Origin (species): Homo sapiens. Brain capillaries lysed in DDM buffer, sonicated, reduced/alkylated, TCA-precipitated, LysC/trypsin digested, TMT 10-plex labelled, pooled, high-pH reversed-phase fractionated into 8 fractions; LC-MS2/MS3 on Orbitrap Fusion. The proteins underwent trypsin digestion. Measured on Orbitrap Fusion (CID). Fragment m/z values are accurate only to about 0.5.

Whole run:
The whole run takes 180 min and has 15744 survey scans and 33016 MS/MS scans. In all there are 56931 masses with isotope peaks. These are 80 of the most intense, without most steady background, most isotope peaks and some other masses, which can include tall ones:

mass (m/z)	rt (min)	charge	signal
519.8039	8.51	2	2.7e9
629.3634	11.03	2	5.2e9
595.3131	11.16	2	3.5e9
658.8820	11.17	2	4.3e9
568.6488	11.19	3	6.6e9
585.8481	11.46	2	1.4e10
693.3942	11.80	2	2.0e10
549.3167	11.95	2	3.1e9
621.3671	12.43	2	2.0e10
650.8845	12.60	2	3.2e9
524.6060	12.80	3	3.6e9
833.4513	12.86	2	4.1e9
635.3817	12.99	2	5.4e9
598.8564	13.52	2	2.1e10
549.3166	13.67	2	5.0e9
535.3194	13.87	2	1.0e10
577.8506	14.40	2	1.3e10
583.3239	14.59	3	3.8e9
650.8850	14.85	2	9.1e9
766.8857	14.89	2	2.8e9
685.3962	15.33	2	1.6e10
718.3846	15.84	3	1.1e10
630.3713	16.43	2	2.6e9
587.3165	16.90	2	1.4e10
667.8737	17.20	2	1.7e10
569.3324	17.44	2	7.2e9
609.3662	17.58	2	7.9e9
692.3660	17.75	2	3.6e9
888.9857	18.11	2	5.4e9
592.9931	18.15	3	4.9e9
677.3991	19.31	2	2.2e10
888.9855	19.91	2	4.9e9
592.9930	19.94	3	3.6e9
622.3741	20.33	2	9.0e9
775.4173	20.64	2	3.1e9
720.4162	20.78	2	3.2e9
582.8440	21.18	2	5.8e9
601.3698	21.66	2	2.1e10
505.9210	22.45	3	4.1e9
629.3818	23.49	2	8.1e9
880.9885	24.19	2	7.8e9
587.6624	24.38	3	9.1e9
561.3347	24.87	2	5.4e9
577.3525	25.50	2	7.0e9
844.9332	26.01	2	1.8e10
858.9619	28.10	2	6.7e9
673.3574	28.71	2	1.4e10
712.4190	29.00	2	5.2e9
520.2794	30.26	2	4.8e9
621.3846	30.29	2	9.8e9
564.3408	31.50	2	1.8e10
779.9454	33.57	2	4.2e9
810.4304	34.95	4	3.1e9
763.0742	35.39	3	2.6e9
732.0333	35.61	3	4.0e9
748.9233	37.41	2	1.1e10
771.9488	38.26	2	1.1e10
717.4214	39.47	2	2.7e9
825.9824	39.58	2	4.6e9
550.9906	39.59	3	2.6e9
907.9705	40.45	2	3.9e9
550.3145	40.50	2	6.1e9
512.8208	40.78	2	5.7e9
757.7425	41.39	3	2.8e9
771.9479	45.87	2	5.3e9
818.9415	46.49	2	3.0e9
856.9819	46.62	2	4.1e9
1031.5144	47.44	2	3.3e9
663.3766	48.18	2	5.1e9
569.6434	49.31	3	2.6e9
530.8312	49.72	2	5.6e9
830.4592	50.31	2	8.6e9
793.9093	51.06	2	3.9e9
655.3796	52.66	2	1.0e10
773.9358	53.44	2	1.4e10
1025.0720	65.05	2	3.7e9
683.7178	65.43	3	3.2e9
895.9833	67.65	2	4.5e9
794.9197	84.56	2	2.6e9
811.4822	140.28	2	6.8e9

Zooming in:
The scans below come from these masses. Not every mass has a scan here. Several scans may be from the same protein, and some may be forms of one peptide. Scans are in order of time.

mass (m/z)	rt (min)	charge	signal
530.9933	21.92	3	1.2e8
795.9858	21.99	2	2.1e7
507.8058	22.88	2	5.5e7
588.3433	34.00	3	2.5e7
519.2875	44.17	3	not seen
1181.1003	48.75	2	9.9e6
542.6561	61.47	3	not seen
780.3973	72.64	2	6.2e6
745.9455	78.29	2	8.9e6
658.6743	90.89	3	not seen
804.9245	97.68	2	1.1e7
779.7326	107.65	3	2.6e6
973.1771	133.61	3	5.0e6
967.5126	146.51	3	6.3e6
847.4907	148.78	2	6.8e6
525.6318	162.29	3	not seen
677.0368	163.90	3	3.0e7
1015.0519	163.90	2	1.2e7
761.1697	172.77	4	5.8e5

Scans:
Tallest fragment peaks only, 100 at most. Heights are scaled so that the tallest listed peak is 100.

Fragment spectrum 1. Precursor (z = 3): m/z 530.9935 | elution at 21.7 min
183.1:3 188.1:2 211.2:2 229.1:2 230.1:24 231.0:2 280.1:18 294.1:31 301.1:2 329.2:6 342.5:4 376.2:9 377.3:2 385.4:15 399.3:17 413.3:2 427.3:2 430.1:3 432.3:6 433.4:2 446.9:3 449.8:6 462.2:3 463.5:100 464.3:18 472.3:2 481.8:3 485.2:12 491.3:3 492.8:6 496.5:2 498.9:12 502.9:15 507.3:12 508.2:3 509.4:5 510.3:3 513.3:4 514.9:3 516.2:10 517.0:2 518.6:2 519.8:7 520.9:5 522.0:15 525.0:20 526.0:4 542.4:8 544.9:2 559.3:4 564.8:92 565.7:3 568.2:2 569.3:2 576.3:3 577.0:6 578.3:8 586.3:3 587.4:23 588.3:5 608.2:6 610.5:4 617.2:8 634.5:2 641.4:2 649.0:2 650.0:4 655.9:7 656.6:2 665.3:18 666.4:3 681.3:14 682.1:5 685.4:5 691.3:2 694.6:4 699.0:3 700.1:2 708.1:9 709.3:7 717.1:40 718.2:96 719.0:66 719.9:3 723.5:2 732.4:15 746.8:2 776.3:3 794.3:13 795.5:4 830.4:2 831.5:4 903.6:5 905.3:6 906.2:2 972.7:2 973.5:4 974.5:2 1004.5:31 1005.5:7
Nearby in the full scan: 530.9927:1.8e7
Putative IDs:
* [+229.1629]-K[+229.1629]PIESDSK[+229.1629]	firm
From: Four and a half LIM domains protein 5 (FHL5, Q5TD97)
Peak labels: 294.1 (b1^2), 376.2 (y1), 377.3 (y1 13C), 399.3 (b3^2), 463.5 (b4^2 or y2), 502.9 (y7^2), 507.3 (b5^2), 525.0 (parent-H2O^3), 564.8 (b6^2), 578.3 (y3), 587.4 (b1), 588.3 (b1 13C), 665.3 (y4), 794.3 (y5), 795.5 (y5 13C), 1004.5 (y7), 1005.5 (y7 13C)

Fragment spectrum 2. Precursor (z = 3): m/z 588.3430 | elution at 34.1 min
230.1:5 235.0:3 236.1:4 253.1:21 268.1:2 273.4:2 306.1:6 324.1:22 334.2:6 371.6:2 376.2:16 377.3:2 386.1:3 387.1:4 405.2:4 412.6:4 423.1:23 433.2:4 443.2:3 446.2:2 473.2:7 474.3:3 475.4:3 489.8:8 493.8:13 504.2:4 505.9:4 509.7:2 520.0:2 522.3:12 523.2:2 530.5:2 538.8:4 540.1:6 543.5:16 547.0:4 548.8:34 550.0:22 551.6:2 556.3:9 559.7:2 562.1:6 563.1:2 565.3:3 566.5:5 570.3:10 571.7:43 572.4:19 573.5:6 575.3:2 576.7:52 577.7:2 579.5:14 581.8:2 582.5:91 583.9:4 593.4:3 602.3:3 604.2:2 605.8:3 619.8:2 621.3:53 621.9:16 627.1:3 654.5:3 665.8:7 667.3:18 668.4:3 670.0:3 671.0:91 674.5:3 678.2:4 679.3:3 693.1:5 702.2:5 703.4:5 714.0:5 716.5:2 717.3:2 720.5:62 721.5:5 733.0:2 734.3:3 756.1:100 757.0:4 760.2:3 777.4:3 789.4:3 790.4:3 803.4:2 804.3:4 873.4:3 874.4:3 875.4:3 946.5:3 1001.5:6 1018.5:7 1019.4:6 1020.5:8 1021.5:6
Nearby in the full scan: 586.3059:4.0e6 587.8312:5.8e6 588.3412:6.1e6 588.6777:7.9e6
Putative IDs:
* DHAVVVGVYRPPPK[+229.1629]	firm
From: rRNA 2'-O-methyltransferase fibrillarin (FBL, P22087)
Peak labels: 253.1 (b2), 306.1 (b3-H2O), 324.1 (b3), 376.2 (y1), 377.3 (y1 13C), 405.2 (b4-H2O), 423.1 (b4), 473.2 (y2), 474.3 (y2 13C), 493.8 (y6^2), 522.3 (b5), 523.2 (b5 13C), 543.5 (y7^2), 548.8 (b10^2), 570.3 (y3), 571.7 (y8^2), 582.5 (parent-H2O^3), 621.3 (b6 or y9^2), 667.3 (y4), 668.4 (y4 13C), 671.0 (y10^2), 678.2 (b7), 720.5 (y11^2), 756.1 (y12^2), 777.4 (b8)

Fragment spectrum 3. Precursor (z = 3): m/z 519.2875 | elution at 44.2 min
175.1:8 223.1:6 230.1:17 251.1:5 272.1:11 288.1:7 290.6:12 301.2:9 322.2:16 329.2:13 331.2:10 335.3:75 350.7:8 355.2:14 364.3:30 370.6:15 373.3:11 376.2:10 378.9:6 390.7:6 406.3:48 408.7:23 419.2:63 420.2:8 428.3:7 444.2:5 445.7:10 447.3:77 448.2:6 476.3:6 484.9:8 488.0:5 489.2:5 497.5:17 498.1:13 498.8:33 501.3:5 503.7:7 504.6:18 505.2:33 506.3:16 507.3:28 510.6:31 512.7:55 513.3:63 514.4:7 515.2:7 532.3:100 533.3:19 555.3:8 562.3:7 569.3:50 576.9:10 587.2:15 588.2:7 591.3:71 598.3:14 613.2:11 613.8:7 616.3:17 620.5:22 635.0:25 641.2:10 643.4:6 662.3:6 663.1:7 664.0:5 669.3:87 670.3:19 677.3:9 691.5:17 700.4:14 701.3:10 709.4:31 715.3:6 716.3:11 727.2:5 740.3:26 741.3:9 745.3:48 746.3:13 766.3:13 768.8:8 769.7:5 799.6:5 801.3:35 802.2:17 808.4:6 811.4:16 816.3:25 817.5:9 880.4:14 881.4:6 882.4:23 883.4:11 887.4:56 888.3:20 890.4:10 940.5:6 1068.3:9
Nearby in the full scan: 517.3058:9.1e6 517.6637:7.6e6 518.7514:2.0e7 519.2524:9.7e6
Putative IDs:
* [+229.1629]-TPSTEAAHIMLR	firm
From: Tight junction protein 1 (TJP1, Q07157)
Peak labels: 175.1 (y1), 288.1 (y2), 331.2 (b1), 335.3 (y5^2), 370.6 (y6^2), 406.3 (y7^2), 408.7 (b6^2), 419.2 (y3), 420.2 (y3 13C), 428.3 (b2), 444.2 (b7^2), 503.7 (b8-H2O^2), 512.7 (b8^2), 532.3 (y4), 533.3 (y4 13C), 569.3 (b9^2), 598.3 (b4-H2O), 613.2 (y11^2), 616.3 (b4), 635.0 (b10^2), 669.3 (y5), 670.3 (y5 13C), 691.5 (b11^2), 740.3 (y6), 741.3 (y6 13C), 745.3 (b5), 746.3 (b5 13C), 811.4 (y7), 816.3 (b6), 817.5 (b6 13C), 887.4 (b7), 888.3 (b7 13C), 940.5 (y8)

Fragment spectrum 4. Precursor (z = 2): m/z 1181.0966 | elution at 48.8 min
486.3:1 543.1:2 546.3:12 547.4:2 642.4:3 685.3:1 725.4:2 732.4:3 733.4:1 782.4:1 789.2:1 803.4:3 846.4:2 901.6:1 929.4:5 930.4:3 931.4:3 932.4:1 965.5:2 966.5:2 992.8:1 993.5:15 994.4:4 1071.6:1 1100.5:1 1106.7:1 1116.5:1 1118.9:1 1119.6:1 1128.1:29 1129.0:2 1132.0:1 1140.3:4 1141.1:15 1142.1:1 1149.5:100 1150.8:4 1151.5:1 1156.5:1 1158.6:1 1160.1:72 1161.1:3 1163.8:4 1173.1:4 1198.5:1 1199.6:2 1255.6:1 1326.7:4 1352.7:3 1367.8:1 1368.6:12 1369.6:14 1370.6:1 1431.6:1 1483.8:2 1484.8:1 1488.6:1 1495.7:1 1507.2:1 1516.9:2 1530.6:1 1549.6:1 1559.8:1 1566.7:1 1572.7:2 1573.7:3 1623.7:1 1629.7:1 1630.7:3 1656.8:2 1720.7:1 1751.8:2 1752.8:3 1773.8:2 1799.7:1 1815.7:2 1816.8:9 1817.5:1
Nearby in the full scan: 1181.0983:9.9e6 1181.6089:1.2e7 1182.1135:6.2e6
Putative IDs: no confident match

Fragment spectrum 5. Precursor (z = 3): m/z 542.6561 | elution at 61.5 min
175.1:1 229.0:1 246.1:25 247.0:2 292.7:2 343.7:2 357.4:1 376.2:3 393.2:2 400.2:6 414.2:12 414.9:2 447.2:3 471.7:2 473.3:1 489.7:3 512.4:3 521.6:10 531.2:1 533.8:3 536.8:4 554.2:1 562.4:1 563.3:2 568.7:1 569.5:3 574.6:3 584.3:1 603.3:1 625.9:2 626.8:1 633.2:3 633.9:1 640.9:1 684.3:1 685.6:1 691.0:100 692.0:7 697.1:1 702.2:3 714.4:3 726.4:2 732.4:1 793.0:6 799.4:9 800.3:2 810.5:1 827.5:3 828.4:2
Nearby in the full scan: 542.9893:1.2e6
Putative IDs:
* [+229.1629]-RTNIIPVIEDAR	fair
* [+229.1629]-RTNIIPVLEDAR	speculative
These differ only by I and L, which have the same mass.
From: rRNA 2'-O-methyltransferase fibrillarin (FBL, P22087) (or a close relative)
Peak labels under the best match: 246.1 (y2), 400.2 (y7^2), 414.2 (b5^2), 512.4 (b7^2), 691.0 (b10^2), 702.2 (y6), 714.4 (b4), 726.4 (b11^2), 799.4 (y7), 800.3 (y7 13C), 827.5 (b5), 828.4 (b5 13C)

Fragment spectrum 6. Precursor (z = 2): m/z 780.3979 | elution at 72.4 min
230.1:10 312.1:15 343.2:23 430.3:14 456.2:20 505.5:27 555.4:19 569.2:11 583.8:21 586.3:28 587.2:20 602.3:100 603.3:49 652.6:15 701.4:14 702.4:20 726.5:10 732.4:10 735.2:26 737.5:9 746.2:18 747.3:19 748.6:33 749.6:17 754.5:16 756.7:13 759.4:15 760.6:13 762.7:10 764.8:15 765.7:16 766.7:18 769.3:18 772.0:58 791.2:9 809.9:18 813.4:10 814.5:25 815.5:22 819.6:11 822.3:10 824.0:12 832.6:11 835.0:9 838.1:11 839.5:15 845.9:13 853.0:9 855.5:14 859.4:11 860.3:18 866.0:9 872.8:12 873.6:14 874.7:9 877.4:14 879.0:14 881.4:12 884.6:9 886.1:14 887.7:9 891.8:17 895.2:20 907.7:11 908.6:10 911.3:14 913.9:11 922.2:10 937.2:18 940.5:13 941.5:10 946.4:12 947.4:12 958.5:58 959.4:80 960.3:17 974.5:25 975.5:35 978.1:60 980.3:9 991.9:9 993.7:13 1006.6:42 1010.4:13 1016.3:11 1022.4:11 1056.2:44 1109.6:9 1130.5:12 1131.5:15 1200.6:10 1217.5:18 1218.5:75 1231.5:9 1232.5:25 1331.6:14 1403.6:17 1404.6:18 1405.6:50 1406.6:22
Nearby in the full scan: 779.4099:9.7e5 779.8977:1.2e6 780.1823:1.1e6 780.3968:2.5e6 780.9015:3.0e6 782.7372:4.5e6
Putative IDs:
* [+229.1629]-LSGDVLC[+57.0215]PC[+57.0215]PGR	firm
From: C-type lectin domain family 14 member A (CLEC14A, Q86T13)
Peak labels: 343.2 (b1), 430.3 (b2), 586.3 (y5), 602.3 (b4), 603.3 (b4 13C), 701.4 (b5), 746.2 (y6), 814.5 (b6), 859.4 (y7), 958.5 (y8), 974.5 (b7), 1130.5 (y10), 1217.5 (y11), 1231.5 (b9)

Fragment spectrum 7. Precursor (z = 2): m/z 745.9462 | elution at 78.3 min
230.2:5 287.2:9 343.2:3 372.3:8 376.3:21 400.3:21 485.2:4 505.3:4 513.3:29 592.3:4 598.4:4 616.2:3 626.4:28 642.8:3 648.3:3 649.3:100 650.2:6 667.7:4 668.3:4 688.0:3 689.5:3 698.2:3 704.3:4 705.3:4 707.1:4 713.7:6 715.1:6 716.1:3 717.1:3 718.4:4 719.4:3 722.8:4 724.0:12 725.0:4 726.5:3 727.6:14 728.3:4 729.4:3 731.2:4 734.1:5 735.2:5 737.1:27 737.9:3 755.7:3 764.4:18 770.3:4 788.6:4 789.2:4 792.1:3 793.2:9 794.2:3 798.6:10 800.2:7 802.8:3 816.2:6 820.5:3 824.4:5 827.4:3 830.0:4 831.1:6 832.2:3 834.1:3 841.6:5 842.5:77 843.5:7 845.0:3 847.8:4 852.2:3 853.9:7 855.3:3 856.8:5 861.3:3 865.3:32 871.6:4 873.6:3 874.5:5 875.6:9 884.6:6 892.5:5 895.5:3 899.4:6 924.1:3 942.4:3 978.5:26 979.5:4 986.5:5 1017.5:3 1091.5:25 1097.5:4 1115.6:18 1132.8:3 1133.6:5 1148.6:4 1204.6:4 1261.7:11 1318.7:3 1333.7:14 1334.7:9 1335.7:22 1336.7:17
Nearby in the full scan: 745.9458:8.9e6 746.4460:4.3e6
Putative IDs:
* [+229.1629]-GILLTDGSEK[+229.1629]	firm
From: SWI/SNF-related matrix-associated actin-dependent regulator of chromatin subfamily A member 2 (SMARCA2, P51531)
Peak labels: 287.2 (b1), 372.3 (a2), 376.3 (y1), 400.3 (b2), 505.3 (y2), 513.3 (b3), 592.3 (y3), 598.4 (a4), 626.4 (b4), 649.3 (y4), 650.2 (y4 13C), 727.6 (b5), 737.1 (parent-H2O^2), 764.4 (y5), 842.5 (b6), 843.5 (b6 13C), 865.3 (y6), 978.5 (y7), 979.5 (y7 13C), 986.5 (b8), 1091.5 (y8), 1097.5 (b9-H2O), 1115.6 (b9), 1204.6 (y9)

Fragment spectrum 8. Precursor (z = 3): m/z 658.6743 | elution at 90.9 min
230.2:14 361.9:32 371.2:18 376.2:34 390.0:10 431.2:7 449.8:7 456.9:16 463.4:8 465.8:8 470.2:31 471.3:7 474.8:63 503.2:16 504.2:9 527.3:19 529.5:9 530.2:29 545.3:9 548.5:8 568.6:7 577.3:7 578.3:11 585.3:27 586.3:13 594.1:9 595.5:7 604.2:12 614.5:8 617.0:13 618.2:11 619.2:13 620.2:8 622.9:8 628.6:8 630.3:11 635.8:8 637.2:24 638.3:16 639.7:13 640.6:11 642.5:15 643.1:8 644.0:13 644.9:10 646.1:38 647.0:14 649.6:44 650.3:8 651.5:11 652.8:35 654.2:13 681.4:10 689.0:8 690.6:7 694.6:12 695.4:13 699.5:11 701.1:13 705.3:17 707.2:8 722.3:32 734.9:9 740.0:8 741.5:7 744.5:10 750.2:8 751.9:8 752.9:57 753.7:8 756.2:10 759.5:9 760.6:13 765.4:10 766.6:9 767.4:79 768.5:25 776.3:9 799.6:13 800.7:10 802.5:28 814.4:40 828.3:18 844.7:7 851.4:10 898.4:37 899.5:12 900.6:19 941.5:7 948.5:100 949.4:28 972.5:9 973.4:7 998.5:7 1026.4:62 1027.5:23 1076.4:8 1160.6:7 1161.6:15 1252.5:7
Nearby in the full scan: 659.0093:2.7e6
Putative IDs:
* [+229.1629]-YGFGLMQPEHDVPVR	firm
From: Prostacyclin synthase (PTGIS, Q16647)
Peak labels: 361.9 (y6^2), 371.2 (y3), 465.8 (y8-H2O^2), 470.2 (y4), 471.3 (y4 13C), 474.8 (y8^2), 585.3 (y5), 586.3 (y5 13C), 604.2 (y10^2), 652.8 (parent-H2O^3), 654.2 (b4), 695.4 (b10^2), 722.3 (y6), 752.9 (b11^2), 767.4 (b5), 768.5 (b5 13C), 802.5 (b12^2), 851.4 (y7), 898.4 (b6), 899.5 (b6 13C), 900.6 (b14^2), 948.5 (y8), 949.4 (y8 13C), 1026.4 (b7), 1027.5 (b7 13C), 1076.4 (y9), 1252.5 (b9)

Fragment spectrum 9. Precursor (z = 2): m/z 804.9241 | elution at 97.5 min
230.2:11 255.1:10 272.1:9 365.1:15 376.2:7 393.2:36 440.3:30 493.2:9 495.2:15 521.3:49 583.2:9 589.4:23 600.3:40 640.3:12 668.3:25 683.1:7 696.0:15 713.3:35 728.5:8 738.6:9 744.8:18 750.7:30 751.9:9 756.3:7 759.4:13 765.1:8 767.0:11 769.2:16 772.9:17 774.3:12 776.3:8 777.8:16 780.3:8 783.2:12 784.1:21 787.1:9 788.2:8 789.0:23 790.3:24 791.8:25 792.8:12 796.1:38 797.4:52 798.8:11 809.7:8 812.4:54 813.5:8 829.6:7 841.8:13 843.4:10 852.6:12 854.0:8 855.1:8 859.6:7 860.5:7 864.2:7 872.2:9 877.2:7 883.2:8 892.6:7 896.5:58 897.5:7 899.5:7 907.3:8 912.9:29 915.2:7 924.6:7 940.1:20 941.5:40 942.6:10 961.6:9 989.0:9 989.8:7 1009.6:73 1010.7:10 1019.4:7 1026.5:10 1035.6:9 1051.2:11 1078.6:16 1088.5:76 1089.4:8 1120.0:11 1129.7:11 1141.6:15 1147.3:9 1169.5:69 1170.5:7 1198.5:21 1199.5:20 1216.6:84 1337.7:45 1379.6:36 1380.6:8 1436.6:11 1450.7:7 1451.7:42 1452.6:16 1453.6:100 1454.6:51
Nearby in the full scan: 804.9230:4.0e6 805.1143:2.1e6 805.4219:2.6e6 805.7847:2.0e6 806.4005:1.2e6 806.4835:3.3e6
Putative IDs:
* [+229.1629]-YQFEVLC[+57.0215]PAPR	firm
From: C-type lectin domain family 14 member A (CLEC14A, Q86T13)
Peak labels: 255.1 (y2-NH3), 272.1 (y2), 365.1 (a1), 393.2 (b1), 440.3 (y4), 493.2 (a2), 521.3 (b2), 583.2 (y5-NH3), 600.3 (y5), 640.3 (a3), 668.3 (b3), 713.3 (y6), 780.3 (b4-NH3), 796.1 (parent-H2O^2), 797.4 (b4), 812.4 (y7), 813.5 (y7 13C), 896.5 (b5), 897.5 (b5 13C), 924.6 (y8-NH3), 941.5 (y8), 942.6 (y8 13C), 1009.6 (b6), 1010.7 (b6 13C), 1088.5 (y9), 1089.4 (y9 13C), 1141.6 (a7), 1169.5 (b7), 1170.5 (b7 13C), 1216.6 (y10), 1337.7 (b9)

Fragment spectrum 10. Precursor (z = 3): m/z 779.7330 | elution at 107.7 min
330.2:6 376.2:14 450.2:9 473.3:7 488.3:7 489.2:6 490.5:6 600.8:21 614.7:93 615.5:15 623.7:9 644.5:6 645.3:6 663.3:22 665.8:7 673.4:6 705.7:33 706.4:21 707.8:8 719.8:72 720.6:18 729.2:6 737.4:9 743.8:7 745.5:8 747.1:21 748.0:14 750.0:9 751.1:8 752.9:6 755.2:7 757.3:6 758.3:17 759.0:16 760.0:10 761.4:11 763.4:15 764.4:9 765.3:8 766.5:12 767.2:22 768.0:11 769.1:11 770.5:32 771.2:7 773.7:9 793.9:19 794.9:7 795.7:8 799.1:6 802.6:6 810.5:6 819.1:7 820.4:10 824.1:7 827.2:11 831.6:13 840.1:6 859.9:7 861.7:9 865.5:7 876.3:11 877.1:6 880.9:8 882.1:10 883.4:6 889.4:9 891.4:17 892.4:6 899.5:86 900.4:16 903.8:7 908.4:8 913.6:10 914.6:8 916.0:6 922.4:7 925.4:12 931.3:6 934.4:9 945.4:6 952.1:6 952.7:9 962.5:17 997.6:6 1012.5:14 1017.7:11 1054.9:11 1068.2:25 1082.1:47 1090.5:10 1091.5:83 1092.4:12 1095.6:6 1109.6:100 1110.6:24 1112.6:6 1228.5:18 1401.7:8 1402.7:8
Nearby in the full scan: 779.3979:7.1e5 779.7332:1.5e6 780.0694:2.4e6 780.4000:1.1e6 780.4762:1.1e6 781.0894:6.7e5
Putative IDs:
* [+229.1629]-WEQFAAEHPLPGSGLPTDR	firm
From: Serine/threonine-protein kinase D2 (PRKD2, Q9BZL6)
Peak labels: 450.2 (y9^2), 488.3 (y4), 614.7 (b8^2), 623.7 (y12^2), 645.3 (a3), 663.3 (b9^2), 673.4 (b3), 719.8 (b10^2), 773.7 (parent-H2O^3), 820.4 (b4), 831.6 (b13-H2O^2), 859.9 (b14-H2O^2), 891.4 (b5), 892.4 (b5 13C), 899.5 (y9), 900.4 (y9 13C), 925.4 (b15^2), 962.5 (b6), 1012.5 (y10), 1082.1 (b18^2), 1091.5 (b7), 1092.4 (b7 13C), 1109.6 (y11), 1110.6 (y11 13C), 1228.5 (b8)

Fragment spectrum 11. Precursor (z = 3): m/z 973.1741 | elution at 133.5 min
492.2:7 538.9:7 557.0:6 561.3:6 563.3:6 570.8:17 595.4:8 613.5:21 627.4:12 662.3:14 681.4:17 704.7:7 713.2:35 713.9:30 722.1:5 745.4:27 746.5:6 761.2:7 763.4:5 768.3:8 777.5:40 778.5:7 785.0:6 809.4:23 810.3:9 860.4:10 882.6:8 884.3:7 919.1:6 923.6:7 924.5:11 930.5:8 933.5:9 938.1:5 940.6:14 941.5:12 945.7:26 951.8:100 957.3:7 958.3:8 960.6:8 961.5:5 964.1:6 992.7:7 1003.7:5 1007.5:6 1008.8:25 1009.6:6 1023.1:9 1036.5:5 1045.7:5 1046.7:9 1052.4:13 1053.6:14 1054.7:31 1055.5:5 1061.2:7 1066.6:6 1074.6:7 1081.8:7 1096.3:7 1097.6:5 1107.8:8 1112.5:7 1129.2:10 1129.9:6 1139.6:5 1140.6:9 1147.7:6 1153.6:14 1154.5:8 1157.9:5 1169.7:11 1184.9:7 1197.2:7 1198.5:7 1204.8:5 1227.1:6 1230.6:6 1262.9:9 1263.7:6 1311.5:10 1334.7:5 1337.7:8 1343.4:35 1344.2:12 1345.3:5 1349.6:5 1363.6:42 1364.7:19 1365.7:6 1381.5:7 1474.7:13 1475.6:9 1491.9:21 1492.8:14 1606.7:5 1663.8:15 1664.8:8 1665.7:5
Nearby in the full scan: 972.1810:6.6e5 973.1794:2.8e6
Putative IDs:
* [+229.1629]-YVAVM[+15.9949]PPHIGDQPLTGAYTVTLDGR isolated at M+1	good
From: Flavin reductase (NADPH) (BLVRB, P30043)
Peak labels: 492.2 (b2), 561.3 (y5), 563.3 (b3), 570.8 (b8^2), 627.4 (b9^2), 662.3 (b4), 713.2 (b11^2), 777.5 (b12^2), 809.4 (b5), 810.3 (b5 13C), 882.6 (b14^2), 924.5 (y8), 1003.7 (b7), 1052.4 (y10), 1054.7 (y20^2), 1129.2 (b19^2), 1140.6 (b8), 1153.6 (y11), 1154.5 (y11 13C), 1169.7 (b20-H2O^2), 1262.9 (y24^2), 1343.4 (b23^2), 1363.6 (y13), 1364.7 (y13 13C), 1491.9 (y14), 1492.8 (y14 13C), 1606.7 (y15), 1663.8 (y16), 1664.8 (y16 13C)

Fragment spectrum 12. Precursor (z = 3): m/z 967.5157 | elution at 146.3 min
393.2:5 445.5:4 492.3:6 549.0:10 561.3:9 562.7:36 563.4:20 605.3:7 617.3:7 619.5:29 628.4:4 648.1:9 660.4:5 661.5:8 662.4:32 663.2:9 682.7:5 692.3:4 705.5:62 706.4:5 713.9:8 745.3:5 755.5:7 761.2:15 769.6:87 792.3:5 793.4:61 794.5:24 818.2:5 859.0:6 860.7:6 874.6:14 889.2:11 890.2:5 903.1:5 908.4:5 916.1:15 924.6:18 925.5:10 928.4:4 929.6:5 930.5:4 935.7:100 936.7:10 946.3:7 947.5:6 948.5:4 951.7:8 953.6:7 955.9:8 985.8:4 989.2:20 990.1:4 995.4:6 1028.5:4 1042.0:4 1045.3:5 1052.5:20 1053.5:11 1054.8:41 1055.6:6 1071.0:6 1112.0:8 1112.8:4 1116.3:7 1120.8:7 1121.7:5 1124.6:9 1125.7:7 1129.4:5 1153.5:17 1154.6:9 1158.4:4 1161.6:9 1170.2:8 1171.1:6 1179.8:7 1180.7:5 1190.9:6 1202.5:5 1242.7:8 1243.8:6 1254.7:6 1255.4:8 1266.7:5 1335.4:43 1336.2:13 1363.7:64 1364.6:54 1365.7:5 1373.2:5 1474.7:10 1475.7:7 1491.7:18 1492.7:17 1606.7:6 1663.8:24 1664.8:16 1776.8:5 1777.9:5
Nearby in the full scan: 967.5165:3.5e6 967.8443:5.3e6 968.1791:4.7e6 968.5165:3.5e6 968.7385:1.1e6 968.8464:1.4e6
Putative IDs:
* [+229.1629]-YVAVMPPHIGDQPLTGAYTVTLDGR	firm
From: Flavin reductase (NADPH) (BLVRB, P30043)
Peak labels: 393.2 (b1), 492.3 (b2), 561.3 (y5), 562.7 (b8^2), 563.4 (b3), 619.5 (b9^2), 648.1 (b10^2), 660.4 (y6), 662.4 (b4), 663.2 (b4 13C), 705.5 (b11^2), 769.6 (b12^2), 793.4 (b5), 794.5 (b5 13C), 874.6 (b14^2), 889.2 (y17^2), 916.1 (b15-H2O^2), 924.6 (y8 or b15^2), 953.6 (b16^2), 989.2 (b17^2), 995.4 (y9), 1052.5 (y10), 1053.5 (y10 13C), 1054.8 (y20^2), 1112.0 (b19-H2O^2 or y21-NH3^2), 1124.6 (b8), 1125.7 (b8 13C), 1153.5 (y11), 1154.6 (y11 13C), 1161.6 (b20-H2O^2), 1254.7 (y24^2), 1266.7 (y12), 1335.4 (b23^2), 1363.7 (y13 or b24^2), 1474.7 (y14-NH3), 1475.7 (y14-NH3 13C), 1491.7 (y14), 1492.7 (y14 13C), 1606.7 (y15), 1663.8 (y16), 1664.8 (y16 13C)

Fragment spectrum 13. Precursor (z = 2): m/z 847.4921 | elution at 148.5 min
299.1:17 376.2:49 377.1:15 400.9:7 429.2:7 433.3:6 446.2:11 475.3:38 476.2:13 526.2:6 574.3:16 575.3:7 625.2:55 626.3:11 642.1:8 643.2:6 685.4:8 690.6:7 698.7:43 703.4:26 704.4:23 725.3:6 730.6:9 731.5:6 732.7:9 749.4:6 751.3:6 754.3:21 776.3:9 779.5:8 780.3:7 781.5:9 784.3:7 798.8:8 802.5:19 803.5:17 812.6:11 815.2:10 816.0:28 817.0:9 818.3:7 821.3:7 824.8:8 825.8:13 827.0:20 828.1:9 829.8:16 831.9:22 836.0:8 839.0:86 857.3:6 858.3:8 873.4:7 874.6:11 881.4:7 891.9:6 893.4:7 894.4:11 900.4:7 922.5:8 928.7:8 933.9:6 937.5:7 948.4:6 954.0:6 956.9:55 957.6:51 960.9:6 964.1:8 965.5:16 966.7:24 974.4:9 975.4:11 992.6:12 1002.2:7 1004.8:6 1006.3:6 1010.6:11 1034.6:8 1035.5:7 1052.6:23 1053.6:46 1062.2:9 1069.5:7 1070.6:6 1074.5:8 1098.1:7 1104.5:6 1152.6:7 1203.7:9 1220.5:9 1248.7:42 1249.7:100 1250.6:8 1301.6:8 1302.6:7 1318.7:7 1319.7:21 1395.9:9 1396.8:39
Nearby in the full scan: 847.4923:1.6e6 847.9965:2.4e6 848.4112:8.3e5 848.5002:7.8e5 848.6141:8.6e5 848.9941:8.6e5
Putative IDs:
* QGIFPVSYVEVVK[+229.1629]	firm
From: Sorbin and SH3 domain-containing protein 2 (SORBS2, O94875)
Peak labels: 299.1 (b3), 376.2 (y1), 377.1 (y1 13C), 429.2 (b4-NH3), 446.2 (b4), 475.3 (y2), 476.2 (y2 13C), 526.2 (b5-NH3), 574.3 (y3), 575.3 (y3 13C), 625.2 (y9^2 or b6-NH3), 685.4 (y4-H2O), 698.7 (y10^2), 703.4 (y4), 802.5 (y5), 948.4 (y6-NH3), 965.5 (y6), 974.4 (b9-NH3), 1034.6 (y7-H2O), 1052.6 (y7), 1248.7 (y9), 1301.6 (b12-NH3), 1302.6 (b12-NH3 13C), 1318.7 (b12), 1395.9 (y10)

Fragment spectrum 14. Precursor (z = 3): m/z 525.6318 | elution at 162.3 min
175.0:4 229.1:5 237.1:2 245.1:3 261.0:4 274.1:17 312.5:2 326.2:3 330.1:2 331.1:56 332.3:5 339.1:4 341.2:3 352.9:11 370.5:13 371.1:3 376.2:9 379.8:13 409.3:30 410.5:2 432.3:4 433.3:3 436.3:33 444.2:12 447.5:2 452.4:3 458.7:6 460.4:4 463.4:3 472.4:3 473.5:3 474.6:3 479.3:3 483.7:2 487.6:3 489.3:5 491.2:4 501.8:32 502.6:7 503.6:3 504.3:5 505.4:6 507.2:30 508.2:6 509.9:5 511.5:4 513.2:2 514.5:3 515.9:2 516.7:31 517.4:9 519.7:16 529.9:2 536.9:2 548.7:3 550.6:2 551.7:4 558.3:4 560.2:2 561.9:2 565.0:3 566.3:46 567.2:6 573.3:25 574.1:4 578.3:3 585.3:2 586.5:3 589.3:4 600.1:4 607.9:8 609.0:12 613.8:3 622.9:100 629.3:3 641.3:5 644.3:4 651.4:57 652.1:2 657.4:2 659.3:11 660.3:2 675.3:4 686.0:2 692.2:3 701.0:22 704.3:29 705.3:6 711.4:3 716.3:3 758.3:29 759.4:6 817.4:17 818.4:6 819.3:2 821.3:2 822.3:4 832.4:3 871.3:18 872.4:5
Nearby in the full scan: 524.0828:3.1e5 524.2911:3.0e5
Putative IDs:
* [+229.1629]-NVDTVLMELGVR	firm
From: Exocyst complex component 5 (EXOC5, O00471)
Peak labels: 175.0 (y1), 274.1 (y2), 331.1 (y3), 352.9 (y6^2), 379.8 (b5^2), 409.3 (y7^2), 436.3 (b6^2), 444.2 (y4), 501.8 (b7^2), 519.7 (parent-H2O^3), 558.3 (b3), 566.3 (b8^2), 573.3 (y5), 574.1 (y5 13C), 622.9 (b9^2), 641.3 (b4-H2O), 651.4 (b10^2), 659.3 (b4), 660.3 (b4 13C), 701.0 (b11^2), 704.3 (y6), 705.3 (y6 13C), 758.3 (b5), 759.4 (b5 13C), 817.4 (y7), 818.4 (y7 13C)

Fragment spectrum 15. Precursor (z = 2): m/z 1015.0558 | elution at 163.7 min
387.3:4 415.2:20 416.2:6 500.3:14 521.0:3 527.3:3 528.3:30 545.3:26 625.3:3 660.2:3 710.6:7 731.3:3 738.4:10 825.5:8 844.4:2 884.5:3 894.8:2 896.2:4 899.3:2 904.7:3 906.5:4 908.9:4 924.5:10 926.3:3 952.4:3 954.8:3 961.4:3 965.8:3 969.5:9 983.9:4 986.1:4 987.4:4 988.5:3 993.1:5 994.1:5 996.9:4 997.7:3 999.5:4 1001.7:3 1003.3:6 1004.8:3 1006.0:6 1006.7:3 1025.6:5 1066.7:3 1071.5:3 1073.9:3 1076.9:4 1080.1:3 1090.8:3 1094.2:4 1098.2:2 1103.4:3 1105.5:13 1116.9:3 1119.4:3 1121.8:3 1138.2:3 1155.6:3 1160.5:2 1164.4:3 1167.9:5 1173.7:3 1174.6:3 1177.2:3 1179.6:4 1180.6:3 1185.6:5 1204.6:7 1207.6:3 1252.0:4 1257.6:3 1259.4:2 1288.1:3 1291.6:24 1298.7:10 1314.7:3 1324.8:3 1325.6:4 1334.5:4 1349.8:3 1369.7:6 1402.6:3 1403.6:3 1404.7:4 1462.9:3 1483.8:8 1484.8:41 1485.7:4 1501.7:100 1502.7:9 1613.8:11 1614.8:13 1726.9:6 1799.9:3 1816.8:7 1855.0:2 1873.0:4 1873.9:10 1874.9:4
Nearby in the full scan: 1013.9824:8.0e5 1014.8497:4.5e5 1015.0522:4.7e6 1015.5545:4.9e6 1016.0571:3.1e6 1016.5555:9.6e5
Putative IDs:
* [+229.1629]-GQLPISVTC[+57.0215]IADEIGAR	firm
From: C-type lectin domain family 14 member A (CLEC14A, Q86T13)
Peak labels: 387.3 (a2), 415.2 (b2), 416.2 (y4), 500.3 (a3), 527.3 (y5-H2O), 528.3 (b3), 545.3 (y5), 625.3 (b4), 660.2 (y6), 731.3 (y7), 738.4 (b5), 825.5 (b6), 844.4 (y8), 906.5 (b7-H2O), 924.5 (b7), 987.4 (y9-NH3), 988.5 (y9-NH3 13C), 1025.6 (b8), 1105.5 (y10), 1185.6 (b9), 1204.6 (y11), 1291.6 (y12), 1298.7 (b10), 1369.7 (b11), 1404.7 (y13), 1483.8 (y14-H2O), 1484.8 (b12), 1485.7 (b12 13C), 1501.7 (y14), 1502.7 (y14 13C), 1613.8 (b13), 1614.8 (y15), 1726.9 (b14), 1855.0 (b16)

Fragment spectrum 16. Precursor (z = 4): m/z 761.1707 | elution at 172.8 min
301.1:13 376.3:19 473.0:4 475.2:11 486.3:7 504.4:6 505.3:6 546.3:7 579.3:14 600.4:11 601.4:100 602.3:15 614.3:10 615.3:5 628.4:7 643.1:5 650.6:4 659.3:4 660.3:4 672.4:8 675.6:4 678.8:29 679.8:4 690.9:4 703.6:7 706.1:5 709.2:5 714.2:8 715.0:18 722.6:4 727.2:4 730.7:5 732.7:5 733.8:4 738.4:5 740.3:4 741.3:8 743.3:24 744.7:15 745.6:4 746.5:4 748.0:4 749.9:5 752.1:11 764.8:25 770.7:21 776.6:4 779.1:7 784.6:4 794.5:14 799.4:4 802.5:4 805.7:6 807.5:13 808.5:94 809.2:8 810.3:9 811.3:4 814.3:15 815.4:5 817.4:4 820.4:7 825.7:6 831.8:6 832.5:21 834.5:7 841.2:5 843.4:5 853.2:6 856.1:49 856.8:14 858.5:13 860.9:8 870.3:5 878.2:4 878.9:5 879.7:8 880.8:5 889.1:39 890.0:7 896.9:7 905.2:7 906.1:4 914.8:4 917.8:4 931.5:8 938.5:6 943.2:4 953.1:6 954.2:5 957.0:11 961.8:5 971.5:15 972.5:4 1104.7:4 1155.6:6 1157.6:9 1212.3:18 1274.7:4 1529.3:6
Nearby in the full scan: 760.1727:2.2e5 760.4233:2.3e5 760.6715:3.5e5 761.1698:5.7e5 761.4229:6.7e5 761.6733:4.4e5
Putative IDs:
* [+229.1629]-GELESILWQAEQPVSQTTTLPQK[+229.1629]	firm
From: Prostacyclin synthase (PTGIS, Q16647)
Peak labels: 301.1 (y3^2), 376.3 (y1), 504.4 (y2), 579.3 (b8^2), 601.4 (y3), 602.3 (y3 13C), 715.0 (y11^2), 743.3 (b11^2), 779.1 (y12^2), 807.5 (b12^2), 843.4 (y13^2), 856.1 (b13^2), 858.5 (b6), 943.2 (y15^2), 971.5 (b7), 972.5 (b7 13C), 1157.6 (b8), 1212.3 (b20-H2O^2)

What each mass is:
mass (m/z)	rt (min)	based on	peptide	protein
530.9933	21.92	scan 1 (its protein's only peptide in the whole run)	[+229.1629]-K[+229.1629]PIESDSK[+229.1629]	FHL5 (rests on one peptide)
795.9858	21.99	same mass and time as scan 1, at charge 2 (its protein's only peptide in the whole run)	[+229.1629]-K[+229.1629]PIESDSK[+229.1629]	FHL5 (rests on one peptide)
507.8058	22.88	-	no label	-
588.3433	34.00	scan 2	DHAVVVGVYRPPPK[+229.1629]	FBL
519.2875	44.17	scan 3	[+229.1629]-TPSTEAAHIMLR	TJP1
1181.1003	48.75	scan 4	no label	-
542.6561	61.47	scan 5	[+229.1629]-RTNIIPVIEDAR (I or L uncertain)	FBL (or a close relative)
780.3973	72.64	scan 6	[+229.1629]-LSGDVLC[+57.0215]PC[+57.0215]PGR	CLEC14A
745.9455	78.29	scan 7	[+229.1629]-GILLTDGSEK[+229.1629]	SMARCA2
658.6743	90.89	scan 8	[+229.1629]-YGFGLMQPEHDVPVR	PTGIS
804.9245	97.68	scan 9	[+229.1629]-YQFEVLC[+57.0215]PAPR	CLEC14A
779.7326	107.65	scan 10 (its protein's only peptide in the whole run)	[+229.1629]-WEQFAAEHPLPGSGLPTDR	PRKD2 (rests on one peptide)
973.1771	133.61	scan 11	[+229.1629]-YVAVM[+15.9949]PPHIGDQPLTGAYTVTLDGR isolated at M+1	BLVRB
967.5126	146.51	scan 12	[+229.1629]-YVAVMPPHIGDQPLTGAYTVTLDGR	BLVRB
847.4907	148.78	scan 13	QGIFPVSYVEVVK[+229.1629]	SORBS2
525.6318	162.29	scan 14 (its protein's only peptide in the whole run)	[+229.1629]-NVDTVLMELGVR	EXOC5 (rests on one peptide)
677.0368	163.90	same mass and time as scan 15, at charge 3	[+229.1629]-GQLPISVTC[+57.0215]IADEIGAR	CLEC14A
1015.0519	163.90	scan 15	[+229.1629]-GQLPISVTC[+57.0215]IADEIGAR	CLEC14A
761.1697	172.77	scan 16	[+229.1629]-GELESILWQAEQPVSQTTTLPQK[+229.1629]	PTGIS

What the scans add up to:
- Scans 2 and 5: 2 peptides of rRNA 2'-O-methyltransferase fibrillarin (FBL, P22087). These scans cover residues 207-218 and 305-318 of its 321 residues. 1 of the peptides could also come from a close relative.
- Scans 6, 9 and 15: 3 peptides of C-type lectin domain family 14 member A (CLEC14A, Q86T13). These scans cover residues 173-183, 218-234 and 238-249 of its 490 residues.
- Scans 8 and 16: 2 peptides of Prostacyclin synthase (PTGIS, Q16647). These scans cover residues 311-333 and 481-495 of its 500 residues.